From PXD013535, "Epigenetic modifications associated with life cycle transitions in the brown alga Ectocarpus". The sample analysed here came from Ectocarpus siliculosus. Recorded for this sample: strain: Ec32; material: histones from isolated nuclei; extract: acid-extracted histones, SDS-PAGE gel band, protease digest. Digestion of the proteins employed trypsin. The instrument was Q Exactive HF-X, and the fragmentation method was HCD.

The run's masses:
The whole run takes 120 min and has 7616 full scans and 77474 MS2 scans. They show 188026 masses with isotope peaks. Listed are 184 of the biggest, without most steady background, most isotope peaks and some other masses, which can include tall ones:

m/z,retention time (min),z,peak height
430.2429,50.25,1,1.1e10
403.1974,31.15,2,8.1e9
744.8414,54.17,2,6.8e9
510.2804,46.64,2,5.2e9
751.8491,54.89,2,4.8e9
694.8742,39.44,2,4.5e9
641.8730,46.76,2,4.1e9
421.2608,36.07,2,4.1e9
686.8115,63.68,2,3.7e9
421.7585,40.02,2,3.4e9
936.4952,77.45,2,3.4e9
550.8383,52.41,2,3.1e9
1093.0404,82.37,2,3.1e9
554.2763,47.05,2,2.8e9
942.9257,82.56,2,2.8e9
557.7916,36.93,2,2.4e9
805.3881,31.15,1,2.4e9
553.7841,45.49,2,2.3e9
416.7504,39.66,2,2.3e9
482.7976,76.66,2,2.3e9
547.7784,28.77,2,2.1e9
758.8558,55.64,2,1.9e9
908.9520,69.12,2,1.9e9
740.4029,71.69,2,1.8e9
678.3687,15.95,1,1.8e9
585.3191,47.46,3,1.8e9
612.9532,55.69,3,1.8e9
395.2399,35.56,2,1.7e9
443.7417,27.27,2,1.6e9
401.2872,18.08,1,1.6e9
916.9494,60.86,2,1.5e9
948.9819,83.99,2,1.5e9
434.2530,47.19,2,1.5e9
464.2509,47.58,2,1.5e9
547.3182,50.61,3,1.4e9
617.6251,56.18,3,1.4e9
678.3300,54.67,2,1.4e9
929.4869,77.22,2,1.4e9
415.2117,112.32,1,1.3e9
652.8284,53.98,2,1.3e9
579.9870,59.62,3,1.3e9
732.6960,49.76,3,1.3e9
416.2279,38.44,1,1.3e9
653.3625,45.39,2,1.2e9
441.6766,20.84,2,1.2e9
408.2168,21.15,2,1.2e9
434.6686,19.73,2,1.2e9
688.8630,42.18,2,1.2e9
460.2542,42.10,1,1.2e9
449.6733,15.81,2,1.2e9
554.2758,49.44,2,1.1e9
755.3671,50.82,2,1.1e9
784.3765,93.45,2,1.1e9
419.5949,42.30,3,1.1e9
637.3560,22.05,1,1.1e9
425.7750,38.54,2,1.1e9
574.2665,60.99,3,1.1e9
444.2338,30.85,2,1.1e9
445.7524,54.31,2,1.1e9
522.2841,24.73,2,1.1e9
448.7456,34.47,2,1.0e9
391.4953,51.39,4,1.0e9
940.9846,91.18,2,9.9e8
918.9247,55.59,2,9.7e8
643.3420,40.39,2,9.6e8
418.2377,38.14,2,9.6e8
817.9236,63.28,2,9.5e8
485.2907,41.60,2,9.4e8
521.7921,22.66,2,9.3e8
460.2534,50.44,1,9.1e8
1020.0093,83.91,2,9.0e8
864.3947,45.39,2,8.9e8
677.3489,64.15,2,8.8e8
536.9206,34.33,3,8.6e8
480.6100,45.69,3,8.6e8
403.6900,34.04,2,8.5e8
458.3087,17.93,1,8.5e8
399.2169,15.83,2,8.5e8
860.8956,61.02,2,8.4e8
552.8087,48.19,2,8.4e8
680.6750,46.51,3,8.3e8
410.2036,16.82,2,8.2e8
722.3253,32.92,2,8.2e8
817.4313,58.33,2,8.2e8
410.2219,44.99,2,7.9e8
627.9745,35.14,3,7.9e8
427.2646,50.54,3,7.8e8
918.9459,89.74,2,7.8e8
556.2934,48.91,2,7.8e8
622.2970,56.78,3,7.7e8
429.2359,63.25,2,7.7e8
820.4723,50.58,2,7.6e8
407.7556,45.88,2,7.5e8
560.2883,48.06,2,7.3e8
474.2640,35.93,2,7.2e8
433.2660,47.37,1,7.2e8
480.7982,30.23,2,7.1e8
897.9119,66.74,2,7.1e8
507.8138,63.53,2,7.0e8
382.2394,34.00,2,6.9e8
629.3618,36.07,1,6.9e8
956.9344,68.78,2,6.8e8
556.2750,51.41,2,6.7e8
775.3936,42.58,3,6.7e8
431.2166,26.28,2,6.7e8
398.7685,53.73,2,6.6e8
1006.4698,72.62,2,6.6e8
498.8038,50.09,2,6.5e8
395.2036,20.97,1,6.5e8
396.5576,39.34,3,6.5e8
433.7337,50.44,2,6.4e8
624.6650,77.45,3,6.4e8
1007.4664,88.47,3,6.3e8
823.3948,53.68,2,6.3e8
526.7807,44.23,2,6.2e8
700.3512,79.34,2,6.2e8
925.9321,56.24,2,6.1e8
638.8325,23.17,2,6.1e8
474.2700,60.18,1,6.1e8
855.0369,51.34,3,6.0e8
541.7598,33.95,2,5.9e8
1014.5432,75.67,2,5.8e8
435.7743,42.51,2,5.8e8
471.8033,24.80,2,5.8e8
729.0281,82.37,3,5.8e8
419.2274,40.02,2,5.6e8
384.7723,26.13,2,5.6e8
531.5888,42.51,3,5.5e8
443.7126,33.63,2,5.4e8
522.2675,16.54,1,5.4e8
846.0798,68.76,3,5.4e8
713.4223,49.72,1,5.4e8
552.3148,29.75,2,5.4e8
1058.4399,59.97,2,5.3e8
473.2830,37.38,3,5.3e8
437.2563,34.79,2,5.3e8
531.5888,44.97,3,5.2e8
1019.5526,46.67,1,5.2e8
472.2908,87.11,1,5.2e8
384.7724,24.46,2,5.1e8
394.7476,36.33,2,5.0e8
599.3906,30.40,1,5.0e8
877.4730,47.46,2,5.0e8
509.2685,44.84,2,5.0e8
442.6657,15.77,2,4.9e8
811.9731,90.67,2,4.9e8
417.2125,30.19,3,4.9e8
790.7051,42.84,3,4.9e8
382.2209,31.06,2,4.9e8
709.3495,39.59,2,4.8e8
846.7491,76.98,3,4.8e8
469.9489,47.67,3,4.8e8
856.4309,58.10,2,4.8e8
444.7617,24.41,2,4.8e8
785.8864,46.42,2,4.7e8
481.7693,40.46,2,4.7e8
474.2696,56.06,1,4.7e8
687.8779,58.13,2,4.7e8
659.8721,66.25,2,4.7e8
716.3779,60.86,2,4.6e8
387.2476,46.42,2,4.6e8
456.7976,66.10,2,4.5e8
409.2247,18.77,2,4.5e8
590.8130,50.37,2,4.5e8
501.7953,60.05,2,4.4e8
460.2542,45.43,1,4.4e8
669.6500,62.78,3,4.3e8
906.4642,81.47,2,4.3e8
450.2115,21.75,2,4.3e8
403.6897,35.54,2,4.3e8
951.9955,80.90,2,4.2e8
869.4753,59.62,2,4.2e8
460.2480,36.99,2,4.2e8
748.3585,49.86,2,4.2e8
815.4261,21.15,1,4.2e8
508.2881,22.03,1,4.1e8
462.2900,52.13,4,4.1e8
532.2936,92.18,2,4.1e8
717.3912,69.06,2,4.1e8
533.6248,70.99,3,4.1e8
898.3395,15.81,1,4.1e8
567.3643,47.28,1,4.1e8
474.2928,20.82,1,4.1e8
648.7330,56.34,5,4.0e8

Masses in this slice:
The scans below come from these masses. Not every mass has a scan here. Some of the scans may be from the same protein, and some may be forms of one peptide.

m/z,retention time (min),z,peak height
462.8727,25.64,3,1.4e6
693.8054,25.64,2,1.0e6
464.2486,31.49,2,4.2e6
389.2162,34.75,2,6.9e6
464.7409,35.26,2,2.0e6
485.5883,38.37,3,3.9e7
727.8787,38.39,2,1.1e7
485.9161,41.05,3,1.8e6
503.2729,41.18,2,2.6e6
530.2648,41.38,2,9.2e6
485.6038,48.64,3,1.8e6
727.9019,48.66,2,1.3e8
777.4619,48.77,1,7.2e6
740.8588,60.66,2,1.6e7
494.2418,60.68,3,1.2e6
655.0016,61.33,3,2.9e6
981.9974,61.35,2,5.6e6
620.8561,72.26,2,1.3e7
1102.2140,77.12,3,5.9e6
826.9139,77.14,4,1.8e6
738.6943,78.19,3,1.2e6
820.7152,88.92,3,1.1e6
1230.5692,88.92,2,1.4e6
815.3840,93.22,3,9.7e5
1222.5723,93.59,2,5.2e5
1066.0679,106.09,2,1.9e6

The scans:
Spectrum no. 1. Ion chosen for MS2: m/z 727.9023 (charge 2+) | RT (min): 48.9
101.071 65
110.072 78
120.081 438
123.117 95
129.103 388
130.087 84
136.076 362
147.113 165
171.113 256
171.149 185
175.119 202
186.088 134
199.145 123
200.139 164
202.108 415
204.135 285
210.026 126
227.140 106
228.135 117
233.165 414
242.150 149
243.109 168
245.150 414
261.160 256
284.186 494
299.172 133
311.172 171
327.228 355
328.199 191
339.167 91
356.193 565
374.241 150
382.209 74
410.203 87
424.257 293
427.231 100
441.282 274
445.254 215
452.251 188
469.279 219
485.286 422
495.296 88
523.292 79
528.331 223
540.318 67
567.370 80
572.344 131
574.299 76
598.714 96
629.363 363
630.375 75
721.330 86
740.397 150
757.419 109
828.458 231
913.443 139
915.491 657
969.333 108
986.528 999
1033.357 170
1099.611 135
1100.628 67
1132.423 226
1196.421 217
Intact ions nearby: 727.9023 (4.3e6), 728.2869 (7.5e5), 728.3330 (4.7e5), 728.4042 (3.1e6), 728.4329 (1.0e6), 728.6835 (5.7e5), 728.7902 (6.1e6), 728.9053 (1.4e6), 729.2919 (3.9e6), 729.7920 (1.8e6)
Peak annotations: 101.071 Q immonium, 129.103 y1-H2O+, 130.087 y1-NH3+, 147.113 y1+, 171.113 b2+, 204.135 y2+, 228.135 internal GLG, 242.150 b3+, 243.109 internal GAN, 299.172 internal ANI, 328.199 a4+, 339.167 b4-NH3+, 356.193 b4+, 374.241 y4+, 441.282 a5+, 452.251 b5-NH3+, 469.279 b5+, 523.292 b6-NH3+, 540.318 b6+, 572.344 y6+, 629.363 y7+, 740.397 y8-NH3+, 757.419 y8+, 828.458 y9+, 915.491 y10+, 986.528 y11+, 1099.611 y12+
Ranking: {"LGANIASAQGPTGLGK": "near certain"}
Protein: Photosystem II CP43 reaction center protein (psbC, D1J6Z5)

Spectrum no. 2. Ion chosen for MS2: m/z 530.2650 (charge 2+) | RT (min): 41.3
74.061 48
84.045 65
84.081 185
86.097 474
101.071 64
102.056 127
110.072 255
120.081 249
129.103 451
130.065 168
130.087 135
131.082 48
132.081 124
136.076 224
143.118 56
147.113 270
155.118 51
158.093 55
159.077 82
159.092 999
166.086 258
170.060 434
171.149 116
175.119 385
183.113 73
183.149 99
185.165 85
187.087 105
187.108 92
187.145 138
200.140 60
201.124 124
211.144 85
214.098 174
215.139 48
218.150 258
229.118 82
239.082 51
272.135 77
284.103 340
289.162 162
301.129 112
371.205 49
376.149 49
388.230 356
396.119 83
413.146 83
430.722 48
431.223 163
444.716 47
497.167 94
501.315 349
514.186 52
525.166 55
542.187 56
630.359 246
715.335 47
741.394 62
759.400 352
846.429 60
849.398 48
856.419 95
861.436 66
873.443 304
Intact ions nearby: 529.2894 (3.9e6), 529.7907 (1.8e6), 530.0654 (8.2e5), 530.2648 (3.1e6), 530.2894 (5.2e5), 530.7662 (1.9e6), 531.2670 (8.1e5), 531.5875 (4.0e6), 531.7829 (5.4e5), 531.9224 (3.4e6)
Peak annotations: 84.045 E-H2O immonium, 86.097 L/I immonium, 102.056 E immonium, 158.093 y1-NH3+, 159.092 W immonium, 175.119 y1+, 272.135 y2-NH3+, 284.103 b2-NH3+, 289.162 y2+, 301.129 b2+, 371.205 y3-NH3+, 388.230 y3+, 413.146 b3-NH3+, 501.315 y4+, 542.187 b4-NH3+, 630.359 y5+, 741.394 y6-H2O+, 759.400 y6+, 856.419 y7-NH3+, 873.443 y7+
Ranking: {"WNEEIVNR": "near certain"}
Protein: 6,7-dimethyl-8-ribityllumazine synthase (Esi_0036_0086, D8LLC7)

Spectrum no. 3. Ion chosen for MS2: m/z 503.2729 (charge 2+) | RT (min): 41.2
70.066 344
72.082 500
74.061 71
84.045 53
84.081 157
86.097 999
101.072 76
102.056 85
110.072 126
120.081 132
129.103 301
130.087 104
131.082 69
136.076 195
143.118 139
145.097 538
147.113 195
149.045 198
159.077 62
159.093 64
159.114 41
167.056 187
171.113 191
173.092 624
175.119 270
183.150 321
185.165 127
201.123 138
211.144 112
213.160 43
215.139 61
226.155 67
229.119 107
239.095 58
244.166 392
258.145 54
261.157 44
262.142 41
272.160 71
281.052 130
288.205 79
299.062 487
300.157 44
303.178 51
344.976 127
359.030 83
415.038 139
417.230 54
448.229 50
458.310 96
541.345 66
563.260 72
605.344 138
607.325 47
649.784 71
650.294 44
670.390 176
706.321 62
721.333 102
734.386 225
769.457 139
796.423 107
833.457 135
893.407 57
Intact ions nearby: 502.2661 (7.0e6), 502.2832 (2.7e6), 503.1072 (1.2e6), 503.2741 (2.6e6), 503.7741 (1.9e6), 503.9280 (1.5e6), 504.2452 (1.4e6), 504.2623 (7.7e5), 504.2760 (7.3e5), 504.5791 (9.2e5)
Peak annotations: 72.082 V immonium, 74.061 a1+, 84.045 E-H2O immonium, 86.097 L/I immonium, 102.056 E immonium, 143.118 internal AV-CO, 145.097 a2+, 171.113 internal AV, 173.092 b2+, 175.119 y1+, 201.123 internal VE-CO, 229.119 internal VE, 244.166 a3+, 272.160 b3+, 288.205 y2+, 300.157 internal AVE, 303.178 y5++, 417.230 y7++, 458.310 y4+, 541.345 y5-CH4SO+, 605.344 y5+, 670.390 y6-CH4SO+, 734.386 y6+, 769.457 y7-CH4SO+, 833.457 y7+
Ranking: {"TAVEM(ox)GLLR": "near certain"}
Protein: 6,7-dimethyl-8-ribityllumazine synthase (Esi_0036_0086, D8LLC7)

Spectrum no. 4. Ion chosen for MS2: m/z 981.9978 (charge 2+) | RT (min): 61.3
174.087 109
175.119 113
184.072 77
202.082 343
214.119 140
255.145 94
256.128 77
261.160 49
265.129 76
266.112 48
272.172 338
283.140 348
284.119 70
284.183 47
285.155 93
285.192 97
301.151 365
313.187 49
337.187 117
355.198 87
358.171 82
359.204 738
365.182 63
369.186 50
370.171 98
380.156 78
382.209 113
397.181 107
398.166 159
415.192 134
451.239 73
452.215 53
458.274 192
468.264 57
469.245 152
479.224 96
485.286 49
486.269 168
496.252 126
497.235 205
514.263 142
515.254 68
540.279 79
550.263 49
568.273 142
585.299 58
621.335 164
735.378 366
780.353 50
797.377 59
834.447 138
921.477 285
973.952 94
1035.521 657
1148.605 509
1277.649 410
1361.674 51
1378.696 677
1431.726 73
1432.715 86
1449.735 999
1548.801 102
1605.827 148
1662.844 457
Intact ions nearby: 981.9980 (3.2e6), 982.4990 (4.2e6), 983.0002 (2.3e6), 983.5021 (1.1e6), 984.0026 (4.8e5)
Peak annotations: 174.087 a2+, 175.119 y1+, 184.072 b2-H2O+, 202.082 b2+, 214.119 internal VN, 255.145 y2-NH3+, 272.172 y2+, 283.140 b3-H2O+, 285.155 internal GGVA, 301.151 b3+, 313.187 internal VGGV, 358.171 b4+, 359.204 y3+, 397.181 b5-H2O+, 398.166 b5-NH3+, 415.192 b5+, 458.274 y4+, 486.269 a6+, 496.252 b6-H2O+, 497.235 b6-NH3+, 514.263 b6+, 568.273 b7-NH3+, 585.299 b7+, 621.335 y5+, 735.378 y6+, 797.377 b9-H2O+, 834.447 y7+, 921.477 y8+, 1035.521 y9+, 1148.605 y10+, 1277.649 y11+, 1361.674 y12-NH3+, 1378.696 y12+, 1431.726 y13-H2O+, 1432.715 y13-NH3+, 1449.735 y13+, 1548.801 y14+, 1605.827 y15+, 1662.844 y16+
Ranking: {"NSVGGVATEINSVNYVSPR": "near certain"}
Protein: Photosystem II CP43 reaction center protein (psbC, D1J6Z5)

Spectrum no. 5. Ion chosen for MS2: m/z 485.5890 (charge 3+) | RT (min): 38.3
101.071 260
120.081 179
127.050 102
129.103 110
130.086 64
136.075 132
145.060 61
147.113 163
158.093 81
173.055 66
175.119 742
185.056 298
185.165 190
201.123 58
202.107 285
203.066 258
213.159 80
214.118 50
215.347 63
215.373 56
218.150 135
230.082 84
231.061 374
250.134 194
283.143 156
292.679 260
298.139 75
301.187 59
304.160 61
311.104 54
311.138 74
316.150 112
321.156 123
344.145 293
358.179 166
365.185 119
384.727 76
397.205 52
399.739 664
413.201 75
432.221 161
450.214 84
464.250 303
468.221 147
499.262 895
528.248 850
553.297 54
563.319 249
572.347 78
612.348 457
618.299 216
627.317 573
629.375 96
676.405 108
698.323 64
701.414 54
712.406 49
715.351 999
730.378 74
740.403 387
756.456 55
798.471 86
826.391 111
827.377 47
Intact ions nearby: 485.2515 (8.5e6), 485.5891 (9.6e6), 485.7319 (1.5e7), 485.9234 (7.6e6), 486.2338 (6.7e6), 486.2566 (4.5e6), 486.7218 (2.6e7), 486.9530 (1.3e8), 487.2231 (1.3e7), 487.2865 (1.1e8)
Peak annotations: 101.071 Q immonium, 158.093 y1-NH3+, 175.119 y1+, 250.134 b4++, 304.160 y2+, 358.179 y5++, 413.201 y6-H2O++, 432.221 y3+, 499.262 b4+, 612.348 b5+, 618.299 y4+, 698.323 y5-NH3+, 712.406 a6+, 715.351 y5+, 740.403 b6+, 826.391 y6-NH3+
Ranking: {"IRNDIQPWQER": "near certain"}
Protein: Photosystem II CP43 reaction center protein (psbC, D1J6Z5)
Likely also present: DDLVYM(ox)AK [z=2] - 147.113 y1+, 218.150 y2+, 231.061 b2+, 344.145 b3+, 365.185 y3+, 528.248 y4+, 627.317 y5+

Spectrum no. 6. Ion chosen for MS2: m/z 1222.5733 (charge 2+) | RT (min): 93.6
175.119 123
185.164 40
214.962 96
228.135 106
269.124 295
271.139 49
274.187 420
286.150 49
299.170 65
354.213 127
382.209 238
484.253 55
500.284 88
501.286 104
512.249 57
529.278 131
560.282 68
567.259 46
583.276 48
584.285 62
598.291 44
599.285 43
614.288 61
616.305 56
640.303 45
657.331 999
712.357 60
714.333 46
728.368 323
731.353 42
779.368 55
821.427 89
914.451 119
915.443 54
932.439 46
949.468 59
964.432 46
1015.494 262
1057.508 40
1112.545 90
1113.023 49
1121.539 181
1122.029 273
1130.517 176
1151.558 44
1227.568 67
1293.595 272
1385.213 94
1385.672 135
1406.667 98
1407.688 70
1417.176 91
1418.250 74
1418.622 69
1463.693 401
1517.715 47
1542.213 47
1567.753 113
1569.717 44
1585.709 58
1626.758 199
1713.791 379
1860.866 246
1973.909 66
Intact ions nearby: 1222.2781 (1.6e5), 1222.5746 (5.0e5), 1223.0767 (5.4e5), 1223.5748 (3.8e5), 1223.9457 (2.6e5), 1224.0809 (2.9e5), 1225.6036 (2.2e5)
Peak annotations: 175.119 y1+, 228.135 internal NL, 269.124 internal PGN, 274.187 y2+, 382.209 internal PGNL, 529.278 internal PGNLF, 560.282 y6+, 567.259 b6-NH3+, 584.285 b6+, 616.305 internal PGNLFS, 640.303 y7-NH3+, 657.331 y7+, 714.333 b7-NH3+, 728.368 y8+, 731.353 b7+, 914.451 y9+, 964.432 b9-NH3+, 1015.494 y10+, 1113.023 y21-NH3++, 1121.539 y21++, 1130.517 y11+, 1151.558 b11+, 1293.595 y12+, 1406.667 y13+, 1463.693 y14+, 1626.758 y15+, 1713.791 y16+, 1860.866 y17+
Ranking: {"AMPGNLFSYGLYDTWAPGGGDVR": "near certain"}
Protein: Photosystem II CP43 reaction center protein (psbC, D1J6Z5)

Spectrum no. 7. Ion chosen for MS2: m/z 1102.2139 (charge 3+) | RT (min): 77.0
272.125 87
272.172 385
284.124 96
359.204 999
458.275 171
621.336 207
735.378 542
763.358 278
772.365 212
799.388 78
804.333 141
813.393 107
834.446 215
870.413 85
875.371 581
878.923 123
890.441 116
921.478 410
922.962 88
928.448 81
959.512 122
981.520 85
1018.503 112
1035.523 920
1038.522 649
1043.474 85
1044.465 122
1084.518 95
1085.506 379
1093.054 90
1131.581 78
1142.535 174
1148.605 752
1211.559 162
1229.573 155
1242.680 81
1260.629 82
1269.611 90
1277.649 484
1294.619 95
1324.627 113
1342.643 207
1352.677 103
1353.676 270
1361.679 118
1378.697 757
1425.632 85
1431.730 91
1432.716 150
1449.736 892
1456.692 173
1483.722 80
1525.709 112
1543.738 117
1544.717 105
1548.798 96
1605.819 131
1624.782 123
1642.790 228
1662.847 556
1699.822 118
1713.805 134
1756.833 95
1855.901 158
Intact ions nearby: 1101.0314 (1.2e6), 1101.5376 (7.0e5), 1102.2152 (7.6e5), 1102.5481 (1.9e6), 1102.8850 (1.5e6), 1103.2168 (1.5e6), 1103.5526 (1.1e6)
Compared with scan 4, this peptide measures about 1341.64 Da heavier. Recurring here: scan 4's y9+, y10+, y11+, y12+, y13+, y14+, y15+ and y16+. Shifted by that mass: scan 4's b3+ to 1642.790 (b16+ here), b4+ to 1699.822 (b17+ here), b5+ to 1756.833 (b18+ here), b6+ to 1855.901 (b19+ here).
Peak annotations: 272.125 b3+, 272.172 y2+, 359.204 y3+, 458.275 y4+, 621.336 y5+, 735.378 y6+, 763.358 b15-H2O++, 772.365 b15++, 804.333 b7+, 813.393 b16-NH3++, 834.446 y7+, 870.413 b18-NH3++, 875.371 b8+, 878.923 b18++, 921.478 y8+, 928.448 b19++, 1018.503 y9-NH3+, 1035.523 y9+, 1085.506 b10+, 1131.581 y10-NH3+, 1142.535 b11+, 1148.605 y10+, 1211.559 b12-H2O+, 1229.573 b12+, 1260.629 y11-NH3+, 1277.649 y11+, 1324.627 b13-H2O+, 1342.643 b13+, 1361.679 y12-NH3+, 1378.697 y12+, 1431.730 y13-H2O+, 1432.716 y13-NH3+, 1449.736 y13+, 1456.692 b14+, 1525.709 b15-H2O+, 1548.798 y14+, 1605.819 y15+, 1624.782 b16-H2O+, 1642.790 b16+, 1662.847 y16+, 1699.822 b17+, 1756.833 b18+, 1855.901 b19+
Ranking: {"AAEYMTHAPLGSLNSVGGVATEINSVNYVSPR": "near certain"}
Protein: Photosystem II CP43 reaction center protein (psbC, D1J6Z5)

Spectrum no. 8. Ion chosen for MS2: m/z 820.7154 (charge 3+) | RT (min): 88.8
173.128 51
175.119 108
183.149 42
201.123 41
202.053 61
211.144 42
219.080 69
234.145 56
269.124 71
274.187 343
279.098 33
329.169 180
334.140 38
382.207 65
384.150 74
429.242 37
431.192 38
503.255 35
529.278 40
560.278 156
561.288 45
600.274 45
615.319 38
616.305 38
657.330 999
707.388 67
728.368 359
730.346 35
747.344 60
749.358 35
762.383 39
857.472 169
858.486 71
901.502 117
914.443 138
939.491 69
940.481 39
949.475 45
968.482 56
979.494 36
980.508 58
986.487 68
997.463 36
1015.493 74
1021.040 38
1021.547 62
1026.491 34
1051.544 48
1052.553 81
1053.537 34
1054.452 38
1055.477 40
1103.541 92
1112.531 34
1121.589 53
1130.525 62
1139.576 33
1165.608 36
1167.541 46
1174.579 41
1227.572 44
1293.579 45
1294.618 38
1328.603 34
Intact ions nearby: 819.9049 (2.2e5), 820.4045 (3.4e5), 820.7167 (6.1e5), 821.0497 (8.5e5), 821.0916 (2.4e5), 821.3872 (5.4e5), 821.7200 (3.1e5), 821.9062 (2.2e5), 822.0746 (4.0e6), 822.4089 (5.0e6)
Against scan 6, this peptide measures about 15.99 Da heavier. Shared peaks include scan 6's y2+, y6+, y7+, y8+, y9+, y10+, y11+ and y12+. Moved by the same mass: that scan's b6+ to 600.274, b7+ to 747.344, b11+ to 1167.541.
Peak annotations: 175.119 y1+, 219.080 b2+, 269.124 internal PGN, 274.187 y2+, 279.098 internal YD, 329.169 y7++, 382.207 internal PGNL, 384.150 internal PGGGD, 503.255 y5+, 529.278 internal PGNLF, 560.278 y6+, 600.274 b6+, 616.305 internal PGNLFS, 657.330 y7+, 728.368 y8+, 747.344 b7+, 914.443 y9+, 1015.493 y10+, 1054.452 b10+, 1130.525 y11+, 1167.541 b11+, 1293.579 y12+
Ranking: {"AM(ox)PGNLFSYGLYDTWAPGGGDVR": "near certain"}
Protein: Photosystem II CP43 reaction center protein (psbC, D1J6Z5)

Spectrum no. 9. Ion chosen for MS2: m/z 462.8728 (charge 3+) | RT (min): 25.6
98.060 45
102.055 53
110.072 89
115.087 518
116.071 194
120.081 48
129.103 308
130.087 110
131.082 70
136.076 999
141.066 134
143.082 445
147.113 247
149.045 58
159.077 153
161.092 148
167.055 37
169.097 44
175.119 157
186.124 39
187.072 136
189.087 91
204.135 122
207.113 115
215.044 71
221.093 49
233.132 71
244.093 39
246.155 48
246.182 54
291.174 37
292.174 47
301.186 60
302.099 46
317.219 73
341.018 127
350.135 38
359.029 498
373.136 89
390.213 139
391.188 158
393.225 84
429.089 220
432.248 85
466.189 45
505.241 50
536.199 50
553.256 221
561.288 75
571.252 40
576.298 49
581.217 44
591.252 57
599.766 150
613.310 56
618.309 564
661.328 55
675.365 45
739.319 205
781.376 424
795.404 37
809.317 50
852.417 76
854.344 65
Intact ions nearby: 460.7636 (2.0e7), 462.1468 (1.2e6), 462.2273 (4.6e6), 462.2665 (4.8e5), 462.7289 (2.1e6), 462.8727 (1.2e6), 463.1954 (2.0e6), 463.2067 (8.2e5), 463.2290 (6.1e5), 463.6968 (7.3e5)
Peak annotations: 110.072 H immonium, 129.103 y1-H2O+, 130.087 y1-NH3+, 147.113 y1+, 161.092 a2+, 186.124 y2-H2O+, 189.087 b2+, 204.135 y2+, 390.213 y3+, 391.188 y7-NH3++, 505.241 y4+, 571.252 y10++, 591.252 y11-NH3++, 599.766 y11++, 661.328 y6+
Ranking: {"STGDNNHGVDWGK": "near certain"}
Protein: 6,7-dimethyl-8-ribityllumazine synthase (Esi_0036_0086, D8LLC7)

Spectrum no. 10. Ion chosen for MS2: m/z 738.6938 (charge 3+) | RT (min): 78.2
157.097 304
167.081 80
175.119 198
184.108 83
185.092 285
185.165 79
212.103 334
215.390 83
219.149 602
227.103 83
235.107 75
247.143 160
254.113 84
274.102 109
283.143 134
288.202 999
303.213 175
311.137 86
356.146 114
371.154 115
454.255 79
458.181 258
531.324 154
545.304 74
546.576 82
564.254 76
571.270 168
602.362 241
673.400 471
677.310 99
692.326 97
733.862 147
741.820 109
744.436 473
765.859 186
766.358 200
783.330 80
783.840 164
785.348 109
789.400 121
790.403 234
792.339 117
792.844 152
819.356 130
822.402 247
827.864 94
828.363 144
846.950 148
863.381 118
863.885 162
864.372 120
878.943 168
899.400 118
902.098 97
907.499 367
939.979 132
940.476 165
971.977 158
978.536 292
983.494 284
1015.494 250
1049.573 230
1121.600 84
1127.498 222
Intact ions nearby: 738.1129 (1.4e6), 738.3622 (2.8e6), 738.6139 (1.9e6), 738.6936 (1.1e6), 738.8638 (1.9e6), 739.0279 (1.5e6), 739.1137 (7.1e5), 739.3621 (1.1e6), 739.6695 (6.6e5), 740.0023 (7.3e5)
Peak annotations: 157.097 a2+, 167.081 b2-H2O+, 175.119 y1+, 185.092 b2+, 254.113 b3-H2O+, 274.102 internal SGE, 288.202 y2+, 311.137 b4-H2O+, 371.154 internal PSGE, 571.270 b6+, 692.326 y11++, 733.862 y12-CH4SO++, 765.859 y12++, 766.358 y12++ isotope, 790.403 y13-CH4SO++, 822.402 y13++, 846.950 y14-CH4SO++, 878.943 y14++, 939.979 y16-CH4SO++, 940.476 y16-CH4SO++ isotope, 971.977 y16++, 983.494 y17-CH4SO++, 1015.494 y17++
Ranking: {"SPSGEIIFGGETM(ox)RFWDLR": "very likely"}
Protein: Photosystem II CP43 reaction center protein (psbC, D1J6Z5)
Likely also present: VFPNMDVMRPADPEETAAAYAAALDRK [z=4] - 247.143 b2+, 303.213 y2+, 531.324 y4+, 602.362 y5+, 673.400 y6+, 744.436 y7+, 907.499 y8+, 978.536 y9+, 1049.573 y10+

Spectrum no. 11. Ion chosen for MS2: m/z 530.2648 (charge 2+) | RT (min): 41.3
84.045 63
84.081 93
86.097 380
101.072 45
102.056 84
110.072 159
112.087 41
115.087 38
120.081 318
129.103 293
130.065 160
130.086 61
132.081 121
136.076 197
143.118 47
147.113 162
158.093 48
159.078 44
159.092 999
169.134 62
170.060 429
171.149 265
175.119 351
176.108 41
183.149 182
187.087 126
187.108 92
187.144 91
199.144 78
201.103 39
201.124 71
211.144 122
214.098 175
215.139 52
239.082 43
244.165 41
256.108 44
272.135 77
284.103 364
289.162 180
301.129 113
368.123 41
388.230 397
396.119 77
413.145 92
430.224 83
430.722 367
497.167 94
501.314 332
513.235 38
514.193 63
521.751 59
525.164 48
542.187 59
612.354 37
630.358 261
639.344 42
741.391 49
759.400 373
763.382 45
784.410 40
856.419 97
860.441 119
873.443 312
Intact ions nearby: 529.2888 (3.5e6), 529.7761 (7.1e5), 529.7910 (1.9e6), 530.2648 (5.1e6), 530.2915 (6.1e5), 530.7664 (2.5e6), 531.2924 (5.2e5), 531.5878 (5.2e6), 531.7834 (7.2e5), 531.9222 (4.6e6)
Same precursor as scan 2 and at about the same time. The peaks in common include that scan's b2+, y1+, y2+, y3+, y4+, y5+, y6+ and y7+.
Peak annotations: 84.045 E-H2O immonium, 86.097 L/I immonium, 102.056 E immonium, 112.087 R-NH3 immonium, 158.093 y1-NH3+, 159.092 W immonium, 175.119 y1+, 272.135 y2-NH3+, 284.103 b2-NH3+, 289.162 y2+, 301.129 b2+, 388.230 y3+, 413.145 b3-NH3+, 501.314 y4+, 521.751 prec-NH3++, 542.187 b4-NH3+, 630.358 y5+, 741.391 y6-H2O+, 759.400 y6+, 856.419 y7-NH3+, 873.443 y7+
Ranking: {"WNEEIVNR": "near certain"}
Protein: 6,7-dimethyl-8-ribityllumazine synthase (Esi_0036_0086, D8LLC7)

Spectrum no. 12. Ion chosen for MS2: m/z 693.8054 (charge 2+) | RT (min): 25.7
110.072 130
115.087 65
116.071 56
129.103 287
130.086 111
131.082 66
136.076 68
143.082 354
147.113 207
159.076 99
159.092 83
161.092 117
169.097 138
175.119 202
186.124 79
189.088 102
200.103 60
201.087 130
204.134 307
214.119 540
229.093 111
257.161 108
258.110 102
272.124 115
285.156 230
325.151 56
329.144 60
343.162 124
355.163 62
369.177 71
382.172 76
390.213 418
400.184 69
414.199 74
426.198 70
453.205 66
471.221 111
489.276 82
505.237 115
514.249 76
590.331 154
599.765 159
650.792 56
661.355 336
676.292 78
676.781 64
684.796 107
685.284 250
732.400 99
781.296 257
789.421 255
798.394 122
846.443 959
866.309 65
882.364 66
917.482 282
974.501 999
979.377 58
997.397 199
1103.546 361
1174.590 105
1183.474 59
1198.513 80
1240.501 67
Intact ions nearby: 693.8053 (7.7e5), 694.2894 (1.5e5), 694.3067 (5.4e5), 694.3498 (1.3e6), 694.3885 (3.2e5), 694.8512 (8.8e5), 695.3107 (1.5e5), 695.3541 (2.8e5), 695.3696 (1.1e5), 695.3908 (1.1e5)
Same neutral mass as scan 9, at another charge and at about the same time. Shared peaks include that scan's b2+, y1+, y2+, y3+, y4+ and y11++.
Peak annotations: 110.072 H immonium, 129.103 y1-H2O+, 130.086 y1-NH3+, 147.113 y1+, 159.092 W immonium, 161.092 a2+, 186.124 y2-H2O+, 189.088 b2+, 204.134 y2+, 272.124 internal GVD, 390.213 y3+, 505.237 y4+, 599.765 y11++, 684.796 prec-H2O++, 685.284 prec-NH3++, 798.394 y7+, 882.364 b9+, 979.377 b10-H2O+, 997.397 b10+, 1183.474 b11+, 1198.513 y11+, 1240.501 b12+
Ranking: {"STGDNNHGVDWGK": "near certain"}
Protein: 6,7-dimethyl-8-ribityllumazine synthase (Esi_0036_0086, D8LLC7)
Likely also present: AAAAEGAGGAATVNTR [z=2] - 143.082 b2+, 175.119 y1+, 214.119 b3+, 285.156 b4+, 414.199 b5+, 471.221 b6+, 489.276 y4+, 732.400 y7+, 789.421 y8+, 846.443 y9+, 917.482 y10+, 974.501 y11+, 1103.546 y12+

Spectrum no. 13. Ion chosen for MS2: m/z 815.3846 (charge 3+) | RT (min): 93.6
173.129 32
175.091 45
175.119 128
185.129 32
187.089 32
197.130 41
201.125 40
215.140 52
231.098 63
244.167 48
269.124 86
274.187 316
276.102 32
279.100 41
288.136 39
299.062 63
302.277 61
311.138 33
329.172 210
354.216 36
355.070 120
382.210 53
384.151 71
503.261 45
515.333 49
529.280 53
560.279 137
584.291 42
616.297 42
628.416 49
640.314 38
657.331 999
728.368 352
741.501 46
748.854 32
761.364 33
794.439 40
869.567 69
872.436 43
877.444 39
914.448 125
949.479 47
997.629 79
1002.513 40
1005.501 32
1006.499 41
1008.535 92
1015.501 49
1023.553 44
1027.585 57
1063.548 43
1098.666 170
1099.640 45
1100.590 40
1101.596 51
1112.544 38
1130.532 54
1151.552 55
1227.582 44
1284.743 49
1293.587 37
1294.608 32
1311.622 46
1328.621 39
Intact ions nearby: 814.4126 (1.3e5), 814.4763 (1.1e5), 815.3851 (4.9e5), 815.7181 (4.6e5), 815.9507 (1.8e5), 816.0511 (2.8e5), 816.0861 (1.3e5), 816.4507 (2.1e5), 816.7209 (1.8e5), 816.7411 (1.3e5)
Same neutral mass as scan 6, in a different charge state and at about the same time. The peaks in common include that scan's y2+, y6+, y7+, y8+, y9+, y10+, y11+ and y12+.
Peak annotations: 175.091 a2+, 175.119 y1+, 269.124 internal PGN, 274.187 y2+, 279.100 internal YD, 288.136 internal TW, 329.172 y7++, 382.210 internal PGNL, 384.151 internal PGGGD, 503.261 y5+, 529.280 internal PGNLF, 560.279 y6+, 584.291 b6+, 640.314 y7-NH3+, 657.331 y7+, 728.368 y8+, 914.448 y9+, 1015.501 y10+, 1130.532 y11+, 1151.552 b11+, 1293.587 y12+
Ranking: {"AMPGNLFSYGLYDTWAPGGGDVR": "near certain"}
Protein: Photosystem II CP43 reaction center protein (psbC, D1J6Z5)

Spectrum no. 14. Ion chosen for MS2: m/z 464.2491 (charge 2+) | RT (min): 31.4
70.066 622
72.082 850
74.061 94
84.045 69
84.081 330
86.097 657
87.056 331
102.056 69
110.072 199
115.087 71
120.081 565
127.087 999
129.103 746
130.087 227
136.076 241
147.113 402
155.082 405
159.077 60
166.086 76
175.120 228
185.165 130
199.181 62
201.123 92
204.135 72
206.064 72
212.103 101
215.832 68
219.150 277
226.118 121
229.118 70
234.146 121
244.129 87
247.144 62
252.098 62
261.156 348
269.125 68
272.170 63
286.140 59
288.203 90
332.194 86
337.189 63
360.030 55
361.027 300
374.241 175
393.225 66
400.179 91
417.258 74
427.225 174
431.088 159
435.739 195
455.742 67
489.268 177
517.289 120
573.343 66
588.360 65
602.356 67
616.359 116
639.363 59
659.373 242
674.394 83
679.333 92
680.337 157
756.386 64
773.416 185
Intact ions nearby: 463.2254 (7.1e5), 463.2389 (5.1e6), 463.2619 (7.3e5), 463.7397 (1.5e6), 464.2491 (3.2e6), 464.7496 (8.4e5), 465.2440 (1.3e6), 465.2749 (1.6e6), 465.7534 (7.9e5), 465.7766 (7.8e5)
Peak annotations: 70.066 P immonium, 84.081 K-NH3 immonium, 86.097 L/I immonium, 87.056 N immonium, 127.087 a2+, 129.103 y1-H2O+, 130.087 y1-NH3+, 147.113 y1+, 155.082 b2+, 201.123 internal LD-CO, 212.103 internal PN, 229.118 internal LD, 244.129 y2-NH3+, 252.098 b3-NH3+, 261.156 y2+, 269.125 b3+, 286.140 internal GLD, 374.241 y3+, 427.225 y8-NH3++, 435.739 y8++, 489.268 y4+, 602.356 y5+, 659.373 y6+, 756.386 y7-NH3+, 773.416 y7+
Ranking: {"GPNGLDINK": "near certain"}
Protein: Photosystem II CP43 reaction center protein (psbC, D1J6Z5)

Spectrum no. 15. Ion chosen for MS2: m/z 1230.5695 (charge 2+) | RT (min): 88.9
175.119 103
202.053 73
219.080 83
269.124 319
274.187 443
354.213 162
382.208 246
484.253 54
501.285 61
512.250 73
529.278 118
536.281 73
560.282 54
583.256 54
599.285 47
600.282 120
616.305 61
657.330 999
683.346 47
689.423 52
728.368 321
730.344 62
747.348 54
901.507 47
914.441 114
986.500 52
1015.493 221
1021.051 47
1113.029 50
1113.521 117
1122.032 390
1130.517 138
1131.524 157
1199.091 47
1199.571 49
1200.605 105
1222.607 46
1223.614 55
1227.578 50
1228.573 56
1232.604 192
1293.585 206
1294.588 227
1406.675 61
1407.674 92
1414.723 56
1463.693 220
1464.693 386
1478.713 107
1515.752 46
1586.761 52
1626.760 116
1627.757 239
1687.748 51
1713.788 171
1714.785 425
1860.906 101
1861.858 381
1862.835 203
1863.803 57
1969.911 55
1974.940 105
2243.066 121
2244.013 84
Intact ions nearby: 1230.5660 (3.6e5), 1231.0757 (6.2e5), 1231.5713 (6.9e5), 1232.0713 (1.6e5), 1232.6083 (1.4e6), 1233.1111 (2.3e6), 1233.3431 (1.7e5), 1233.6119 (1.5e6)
The same neutral mass as scan 8, in a different charge state and at about the same time. The peaks in common include that scan's y2+, y6+, y7+, y8+, y9+, y10+, y11+ and y12+.
Peak annotations: 175.119 y1+, 219.080 b2+, 269.124 internal PGN, 274.187 y2+, 382.208 internal PGNL, 529.278 internal PGNLF, 536.281 b6-CH4SO+, 560.282 y6+, 583.256 b6-NH3+, 600.282 b6+, 616.305 internal PGNLFS, 657.330 y7+, 683.346 b7-CH4SO+, 728.368 y8+, 747.348 b7+, 914.441 y9+, 1015.493 y10+, 1113.029 y21-NH3++, 1130.517 y11+, 1131.524 y11+ isotope, 1293.585 y12+, 1294.588 y12+ isotope, 1406.675 y13+, 1407.674 y13+ isotope, 1463.693 y14+, 1464.693 y14+ isotope, 1626.760 y15+, 1713.788 y16+
Ranking: {"AM(ox)PGNLFSYGLYDTWAPGGGDVR": "near certain"}
Protein: Photosystem II CP43 reaction center protein (psbC, D1J6Z5)

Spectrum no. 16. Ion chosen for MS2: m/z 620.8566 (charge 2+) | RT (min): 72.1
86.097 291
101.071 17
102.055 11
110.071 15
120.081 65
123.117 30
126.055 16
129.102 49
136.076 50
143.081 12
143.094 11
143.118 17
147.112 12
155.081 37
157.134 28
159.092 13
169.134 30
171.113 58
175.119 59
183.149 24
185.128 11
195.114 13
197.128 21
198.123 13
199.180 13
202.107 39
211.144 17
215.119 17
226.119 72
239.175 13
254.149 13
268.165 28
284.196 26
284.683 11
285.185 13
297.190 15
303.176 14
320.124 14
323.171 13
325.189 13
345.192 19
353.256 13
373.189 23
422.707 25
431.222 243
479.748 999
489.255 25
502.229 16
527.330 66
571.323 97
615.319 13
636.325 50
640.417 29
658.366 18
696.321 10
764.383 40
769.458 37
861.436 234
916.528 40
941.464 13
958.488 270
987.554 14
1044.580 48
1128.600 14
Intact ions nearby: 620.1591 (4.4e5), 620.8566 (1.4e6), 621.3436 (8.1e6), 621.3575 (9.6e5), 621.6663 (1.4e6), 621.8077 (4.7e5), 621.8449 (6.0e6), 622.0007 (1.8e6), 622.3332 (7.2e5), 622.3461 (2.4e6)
Peak annotations: 86.097 L/I immonium, 102.055 E immonium, 120.081 F immonium, 169.134 a2+, 175.119 y1+, 197.128 b2+, 226.119 internal PGA, 254.149 b3+, 297.190 a4+, 325.189 b4+, 373.189 internal PGAF, 502.229 internal PGAFE, 527.330 y5+, 571.323 y11++, 640.417 y6+, 769.458 y7+, 916.528 y8+, 987.554 y9+, 1044.580 y10+
Ranking: {"VPGAFELPLAAR": "near certain"}
Protein: 6,7-dimethyl-8-ribityllumazine synthase (Esi_0036_0086, D8LLC7)
Likely also present: LGLPPQFWQR [z=2] - 171.113 b2+, 284.196 b3+, 303.176 y2+, 489.255 y3+, 636.325 y4+, 764.383 y5+, 861.436 y6+, 958.488 y7+, 1128.600 y9+

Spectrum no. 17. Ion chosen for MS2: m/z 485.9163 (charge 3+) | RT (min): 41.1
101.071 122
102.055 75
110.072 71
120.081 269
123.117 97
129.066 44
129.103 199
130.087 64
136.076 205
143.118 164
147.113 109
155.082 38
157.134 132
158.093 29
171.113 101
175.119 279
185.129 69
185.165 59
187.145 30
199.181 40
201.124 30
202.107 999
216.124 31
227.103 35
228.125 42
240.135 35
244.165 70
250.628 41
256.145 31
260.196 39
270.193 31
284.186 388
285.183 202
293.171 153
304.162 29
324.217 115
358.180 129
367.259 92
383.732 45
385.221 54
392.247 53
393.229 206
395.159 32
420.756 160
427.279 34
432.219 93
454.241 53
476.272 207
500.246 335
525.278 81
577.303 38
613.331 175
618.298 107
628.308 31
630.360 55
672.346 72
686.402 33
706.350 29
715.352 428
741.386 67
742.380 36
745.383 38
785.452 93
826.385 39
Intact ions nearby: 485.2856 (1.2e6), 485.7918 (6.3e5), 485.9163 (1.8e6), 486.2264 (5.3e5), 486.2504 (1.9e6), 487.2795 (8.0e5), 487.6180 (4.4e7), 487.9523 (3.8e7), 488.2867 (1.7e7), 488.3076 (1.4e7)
Relative to scan 5, the neutral mass is about 0.98 Da heavier. Recurring here: that scan's y1+, y2+, y3+, y4+, y5+ and y5++. Shifted by that mass, divided by the ion's charge: scan 5's b4+ to 500.246, b4++ to 250.628, b5+ to 613.331, b6+ to 741.386.
Peak annotations: 101.071 Q immonium, 102.055 E immonium, 158.093 y1-NH3+, 175.119 y1+, 250.628 b4++, 270.193 b2+, 304.162 y2+, 358.180 y5++, 385.221 b3+, 432.219 y3+, 500.246 b4+, 613.331 b5+, 618.298 y4+, 715.352 y5+, 741.386 b6+, 826.385 y6-NH3+
Ranking: {"IRN(deam)DIQPWQER": "near certain"}
Protein: Photosystem II CP43 reaction center protein (psbC, D1J6Z5)

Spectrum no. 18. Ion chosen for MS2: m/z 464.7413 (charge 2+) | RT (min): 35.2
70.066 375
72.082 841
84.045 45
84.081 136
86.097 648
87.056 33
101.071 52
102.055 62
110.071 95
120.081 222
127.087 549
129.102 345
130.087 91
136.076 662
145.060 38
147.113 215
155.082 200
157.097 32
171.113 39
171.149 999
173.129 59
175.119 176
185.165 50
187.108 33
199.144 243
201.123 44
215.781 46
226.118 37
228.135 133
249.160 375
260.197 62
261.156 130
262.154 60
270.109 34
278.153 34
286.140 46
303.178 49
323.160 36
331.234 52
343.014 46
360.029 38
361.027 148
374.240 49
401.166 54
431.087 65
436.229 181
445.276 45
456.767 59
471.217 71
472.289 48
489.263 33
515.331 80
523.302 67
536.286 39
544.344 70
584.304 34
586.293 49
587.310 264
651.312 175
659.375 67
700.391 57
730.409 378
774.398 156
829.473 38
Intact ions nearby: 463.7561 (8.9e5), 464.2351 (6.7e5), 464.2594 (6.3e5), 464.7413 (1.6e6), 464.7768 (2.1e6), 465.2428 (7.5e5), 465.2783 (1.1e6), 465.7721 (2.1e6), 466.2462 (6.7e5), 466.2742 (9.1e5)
Relative to scan 14, this peptide measures about 0.98 Da heavier. The peaks in common include that scan's b2+, y1+, y2+, y3+, y4+ and y6+. Shifted by that mass, divided by the ion's charge: scan 14's b3+ to 270.109, y7+ to 774.398, y8++ to 436.229.
Peak annotations: 70.066 P immonium, 84.081 K-NH3 immonium, 86.097 L/I immonium, 87.056 N immonium, 127.087 a2+, 129.102 y1-H2O+, 130.087 y1-NH3+, 147.113 y1+, 155.082 b2+, 261.156 y2+, 270.109 b3+, 286.140 internal N(deam)GL, 374.240 y3+, 401.166 internal N(deam)GLD, 436.229 y8++, 489.263 y4+, 659.375 y6+, 774.398 y7+
Ranking: {"GPN(deam)GLDINK": "very likely"}
Protein: Photosystem II CP43 reaction center protein (psbC, D1J6Z5)

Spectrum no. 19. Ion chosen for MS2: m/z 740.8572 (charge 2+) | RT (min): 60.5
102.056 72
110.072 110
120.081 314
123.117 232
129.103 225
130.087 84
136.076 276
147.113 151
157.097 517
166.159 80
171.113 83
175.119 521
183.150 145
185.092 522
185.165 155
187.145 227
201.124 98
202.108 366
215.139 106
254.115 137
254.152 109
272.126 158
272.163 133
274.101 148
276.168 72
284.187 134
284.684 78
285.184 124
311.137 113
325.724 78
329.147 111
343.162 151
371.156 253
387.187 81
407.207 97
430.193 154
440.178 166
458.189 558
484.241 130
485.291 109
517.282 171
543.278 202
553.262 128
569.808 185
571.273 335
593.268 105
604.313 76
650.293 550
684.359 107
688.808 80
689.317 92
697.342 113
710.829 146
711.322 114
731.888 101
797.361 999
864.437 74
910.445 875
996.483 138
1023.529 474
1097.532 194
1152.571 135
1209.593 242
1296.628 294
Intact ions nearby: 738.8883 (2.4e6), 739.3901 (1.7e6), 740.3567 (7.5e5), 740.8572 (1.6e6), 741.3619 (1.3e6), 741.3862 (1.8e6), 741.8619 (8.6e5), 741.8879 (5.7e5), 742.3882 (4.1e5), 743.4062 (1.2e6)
Against scan 10, the neutral mass is about 733.36 Da lighter. The peaks in common include scan 10's b2+, b6+ and y1+.
Peak annotations: 102.056 E immonium, 120.081 F immonium, 157.097 a2+, 175.119 y1+, 185.092 b2+, 254.115 b3-H2O+, 272.126 b3+, 274.101 internal SGE, 311.137 b4-H2O+, 329.147 b4+, 371.156 internal PSGE, 387.187 internal SGEI, 407.207 y3+, 430.193 a5+, 440.178 b5-H2O+, 458.189 b5+, 484.241 internal PSGEI, 543.278 a6+, 553.262 b6-H2O+, 571.273 b6+, 593.268 y5+, 650.293 y6+, 684.359 b7+, 697.342 y13++, 797.361 y7+, 910.445 y8+, 1023.529 y9+, 1152.571 y10+, 1209.593 y11+, 1296.628 y12+
Ranking: {"SPSGEIIFGGETMR": "near certain"}
Protein: Photosystem II CP43 reaction center protein (psbC, D1J6Z5)
Likely also present: IGTITSGTFSPC(cam)LK [z=2] - 147.113 y1+, 171.113 b2+, 272.163 b3+, 517.282 y4+, 604.313 y5+, 996.483 y9+, 1097.532 y10+

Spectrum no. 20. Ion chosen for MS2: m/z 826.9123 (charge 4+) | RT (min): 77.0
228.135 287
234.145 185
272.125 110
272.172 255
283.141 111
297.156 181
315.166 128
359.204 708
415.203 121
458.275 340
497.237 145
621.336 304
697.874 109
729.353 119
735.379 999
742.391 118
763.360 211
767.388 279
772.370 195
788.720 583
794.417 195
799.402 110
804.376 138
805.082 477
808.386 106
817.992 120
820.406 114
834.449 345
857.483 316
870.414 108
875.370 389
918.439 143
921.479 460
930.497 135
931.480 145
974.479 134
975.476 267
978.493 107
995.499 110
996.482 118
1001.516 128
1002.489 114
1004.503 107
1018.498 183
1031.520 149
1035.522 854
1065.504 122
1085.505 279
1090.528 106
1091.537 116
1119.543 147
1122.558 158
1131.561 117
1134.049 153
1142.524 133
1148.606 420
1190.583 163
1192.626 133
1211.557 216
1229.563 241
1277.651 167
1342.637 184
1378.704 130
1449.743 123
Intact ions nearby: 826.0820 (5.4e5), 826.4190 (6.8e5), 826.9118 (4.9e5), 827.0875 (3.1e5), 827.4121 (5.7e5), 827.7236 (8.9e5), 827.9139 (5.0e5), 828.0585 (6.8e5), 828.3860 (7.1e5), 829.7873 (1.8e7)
Same neutral mass as scan 7, at another charge and at about the same time. Shared peaks include that scan's y6+, y7+, y8+, y9+, y10+, y11+, y12+ and y13+.
Peak annotations: 228.135 internal LN, 272.125 b3+, 272.172 y2+, 297.156 internal SLN-H2O, 315.166 internal SLN, 359.204 y3+, 458.275 y4+, 621.336 y5+, 735.379 y6+, 763.360 b15-H2O++, 772.370 b15++, 794.417 y15-H2O++, 834.449 y7+, 870.414 b18-NH3++, 875.370 b8+, 921.479 y8+, 1018.498 y9-NH3+, 1035.522 y9+, 1085.505 b10+, 1142.524 b11+, 1148.606 y10+, 1211.557 b12-H2O+, 1229.563 b12+, 1277.651 y11+, 1342.637 b13+, 1378.704 y12+, 1449.743 y13+
Ranking: {"AAEYMTHAPLGSLNSVGGVATEINSVNYVSPR": "near certain"}
Protein: Photosystem II CP43 reaction center protein (psbC, D1J6Z5)

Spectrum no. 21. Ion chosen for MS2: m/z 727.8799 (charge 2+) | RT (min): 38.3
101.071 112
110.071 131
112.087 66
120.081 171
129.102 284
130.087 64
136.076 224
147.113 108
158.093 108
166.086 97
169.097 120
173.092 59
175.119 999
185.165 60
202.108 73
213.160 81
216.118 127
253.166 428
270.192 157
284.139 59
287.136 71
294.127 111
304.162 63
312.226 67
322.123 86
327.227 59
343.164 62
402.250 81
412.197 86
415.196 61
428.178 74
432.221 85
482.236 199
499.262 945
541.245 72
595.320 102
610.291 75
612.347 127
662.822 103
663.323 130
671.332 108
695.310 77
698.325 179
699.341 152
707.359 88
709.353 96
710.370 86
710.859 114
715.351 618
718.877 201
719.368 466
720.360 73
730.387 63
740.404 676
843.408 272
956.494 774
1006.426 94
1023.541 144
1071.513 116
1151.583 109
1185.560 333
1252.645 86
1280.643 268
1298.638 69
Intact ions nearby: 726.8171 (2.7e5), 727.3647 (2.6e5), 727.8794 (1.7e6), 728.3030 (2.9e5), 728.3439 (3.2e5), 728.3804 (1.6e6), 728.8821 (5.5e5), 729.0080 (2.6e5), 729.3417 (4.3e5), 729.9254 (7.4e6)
The same neutral mass as scan 5, in a different charge state and at about the same time. The peaks in common include scan 5's b4+, b5+, b6+, y1+, y2+, y3+ and y5+.
Peak annotations: 101.071 Q immonium, 112.087 R-NH3 immonium, 158.093 y1-NH3+, 175.119 y1+, 253.166 b2-NH3+, 270.192 b2+, 284.139 internal PW, 287.136 y2-NH3+, 304.162 y2+, 343.164 internal NDI, 412.197 internal QPW, 415.196 y3-NH3+, 432.221 y3+, 482.236 b4-NH3+, 499.262 b4+, 595.320 b5-NH3+, 612.347 b5+, 662.822 y10-NH3++, 663.323 y10-NH3++ isotope, 671.332 y10++, 698.325 y5-NH3+, 715.351 y5+, 718.877 prec-H2O++, 719.368 prec-NH3++, 740.404 b6+, 843.408 y6+, 956.494 y7+, 1023.541 b8+, 1071.513 y8+, 1151.583 b9+, 1185.560 y9+, 1252.645 a10+, 1280.643 b10+
Ranking: {"IRNDIQPWQER": "near certain"}
Protein: Photosystem II CP43 reaction center protein (psbC, D1J6Z5)

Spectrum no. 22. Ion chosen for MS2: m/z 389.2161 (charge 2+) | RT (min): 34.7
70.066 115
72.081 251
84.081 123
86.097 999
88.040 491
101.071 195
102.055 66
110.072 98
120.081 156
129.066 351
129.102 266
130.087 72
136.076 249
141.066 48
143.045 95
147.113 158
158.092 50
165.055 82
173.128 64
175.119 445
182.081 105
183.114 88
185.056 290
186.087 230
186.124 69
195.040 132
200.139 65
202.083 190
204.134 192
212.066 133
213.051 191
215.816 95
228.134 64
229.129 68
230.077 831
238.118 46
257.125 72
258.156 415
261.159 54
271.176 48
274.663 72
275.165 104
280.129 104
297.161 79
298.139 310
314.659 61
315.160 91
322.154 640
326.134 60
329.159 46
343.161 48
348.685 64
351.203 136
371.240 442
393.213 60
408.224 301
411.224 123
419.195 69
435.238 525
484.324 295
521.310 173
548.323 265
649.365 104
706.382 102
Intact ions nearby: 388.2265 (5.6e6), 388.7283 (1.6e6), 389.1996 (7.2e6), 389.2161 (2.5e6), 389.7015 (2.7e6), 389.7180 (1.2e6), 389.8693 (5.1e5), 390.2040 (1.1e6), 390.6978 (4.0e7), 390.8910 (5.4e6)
Peak annotations: 84.081 K-NH3 immonium, 86.097 L/I immonium, 101.071 a2+, 120.081 F immonium, 129.066 b2+, 129.102 y1-H2O+, 130.087 y1-NH3+, 147.113 y1+, 158.092 a3+, 186.087 b3+, 186.124 y2-H2O+, 204.134 y2+, 229.129 a4+, 257.125 b4+, 261.159 y5++, 351.203 y3+, 408.224 y4+, 521.310 y5+, 649.365 y7+, 706.382 y8+
Ranking: {"AGGALGFGK": "near certain"}
Protein: 6,7-dimethyl-8-ribityllumazine synthase (Esi_0036_0086, D8LLC7)

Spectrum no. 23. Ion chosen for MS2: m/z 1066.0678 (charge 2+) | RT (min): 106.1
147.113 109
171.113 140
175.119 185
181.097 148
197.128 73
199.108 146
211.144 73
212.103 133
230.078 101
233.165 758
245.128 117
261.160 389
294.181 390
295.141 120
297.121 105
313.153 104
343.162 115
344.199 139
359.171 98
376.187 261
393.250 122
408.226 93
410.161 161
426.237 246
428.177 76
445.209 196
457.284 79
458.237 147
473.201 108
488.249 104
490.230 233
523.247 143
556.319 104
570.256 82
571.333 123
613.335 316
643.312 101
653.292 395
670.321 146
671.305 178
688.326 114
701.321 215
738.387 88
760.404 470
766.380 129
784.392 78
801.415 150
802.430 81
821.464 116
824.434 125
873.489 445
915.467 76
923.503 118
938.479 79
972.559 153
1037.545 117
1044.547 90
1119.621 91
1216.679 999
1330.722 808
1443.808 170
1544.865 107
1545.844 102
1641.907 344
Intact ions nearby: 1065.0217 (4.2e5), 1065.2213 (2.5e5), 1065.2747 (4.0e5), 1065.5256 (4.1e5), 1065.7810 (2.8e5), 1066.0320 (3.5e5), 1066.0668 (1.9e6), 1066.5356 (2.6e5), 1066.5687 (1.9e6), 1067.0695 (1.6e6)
Peak annotations: 147.113 y1+, 171.113 internal PT-CO, 181.097 internal PT-H2O, 199.108 internal PT, 212.103 internal NP, 230.078 internal DN, 233.165 a2+, 245.128 internal PF, 261.160 b2+, 294.181 y2+, 295.141 internal NPT-H2O, 313.153 internal NPT, 343.162 internal IDN, 344.199 internal PFV, 359.171 internal NPF, 376.187 b3+, 393.250 y3+, 426.237 internal NPTI, 428.177 internal DNPT, 457.284 internal PFVI, 458.237 internal NPFV, 473.201 b4-NH3+, 490.230 b4+, 556.319 y4+, 570.256 b5-NH3+, 613.335 y5+, 670.321 b6-H2O+, 671.305 b6-NH3+, 688.326 b6+, 760.404 y6+, 784.392 b7-NH3+, 801.415 b7+, 821.464 y14++, 873.489 y7+, 915.467 b8+, 972.559 y8+, 1119.621 y9+, 1216.679 y10+, 1330.722 y11+, 1443.808 y12+, 1544.865 y13+, 1641.907 y14+
Ranking: {"FIDNPTINPFVIFGYVFK": "near certain"}
Protein: Photosystem II CP43 reaction center protein (psbC, D1J6Z5)

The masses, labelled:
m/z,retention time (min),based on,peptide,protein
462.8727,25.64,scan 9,STGDNNHGVDWGK,"6,7-dimethyl-8-ribityllumazine synthase (D8LLC7)"
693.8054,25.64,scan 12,STGDNNHGVDWGK,"6,7-dimethyl-8-ribityllumazine synthase (D8LLC7)"
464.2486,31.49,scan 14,GPNGLDINK,psbC
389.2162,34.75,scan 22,AGGALGFGK,"6,7-dimethyl-8-ribityllumazine synthase (D8LLC7)"
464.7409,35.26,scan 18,GPN(deam)GLDINK,psbC
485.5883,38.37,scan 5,IRNDIQPWQER,psbC
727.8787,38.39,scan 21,IRNDIQPWQER,psbC
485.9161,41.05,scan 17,IRN(deam)DIQPWQER,psbC
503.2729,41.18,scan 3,TAVEM(ox)GLLR,"6,7-dimethyl-8-ribityllumazine synthase (D8LLC7)"
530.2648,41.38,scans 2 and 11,WNEEIVNR,"6,7-dimethyl-8-ribityllumazine synthase (D8LLC7)"
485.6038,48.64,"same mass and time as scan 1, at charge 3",LGANIASAQGPTGLGK,psbC
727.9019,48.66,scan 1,LGANIASAQGPTGLGK,psbC
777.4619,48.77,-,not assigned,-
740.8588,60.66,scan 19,SPSGEIIFGGETMR,psbC
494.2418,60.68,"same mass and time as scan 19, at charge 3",SPSGEIIFGGETMR,psbC
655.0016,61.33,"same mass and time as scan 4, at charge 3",NSVGGVATEINSVNYVSPR,psbC
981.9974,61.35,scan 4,NSVGGVATEINSVNYVSPR,psbC
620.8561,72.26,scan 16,VPGAFELPLAAR,"6,7-dimethyl-8-ribityllumazine synthase (D8LLC7)"
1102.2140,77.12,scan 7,AAEYMTHAPLGSLNSVGGVATEINSVNYVSPR,psbC
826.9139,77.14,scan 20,AAEYMTHAPLGSLNSVGGVATEINSVNYVSPR,psbC
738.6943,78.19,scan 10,SPSGEIIFGGETM(ox)RFWDLR,psbC
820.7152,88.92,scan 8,AM(ox)PGNLFSYGLYDTWAPGGGDVR,psbC
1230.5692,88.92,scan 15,AM(ox)PGNLFSYGLYDTWAPGGGDVR,psbC
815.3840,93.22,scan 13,AMPGNLFSYGLYDTWAPGGGDVR,psbC
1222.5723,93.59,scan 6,AMPGNLFSYGLYDTWAPGGGDVR,psbC
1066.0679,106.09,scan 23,FIDNPTINPFVIFGYVFK,psbC

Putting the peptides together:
- Scans 1, 4, 5, 6, 7, 8, 10, 13, 14, 15, 17, 18, 19, 20, 21 and 23: 9 peptides of Photosystem II CP43 reaction center protein (psbC, D1J6Z5). These scans cover residues 176-216, 325-340, 345-363, 372-391 and 393-424 of its 474 residues.
- Scans 2, 3, 9, 11, 12, 16 and 22: 5 peptides of 6,7-dimethyl-8-ribityllumazine synthase (Esi_0036_0086, D8LLC7). These scans cover residues 83-90, 114-125, 189-210 and 220-228 of its 251 residues.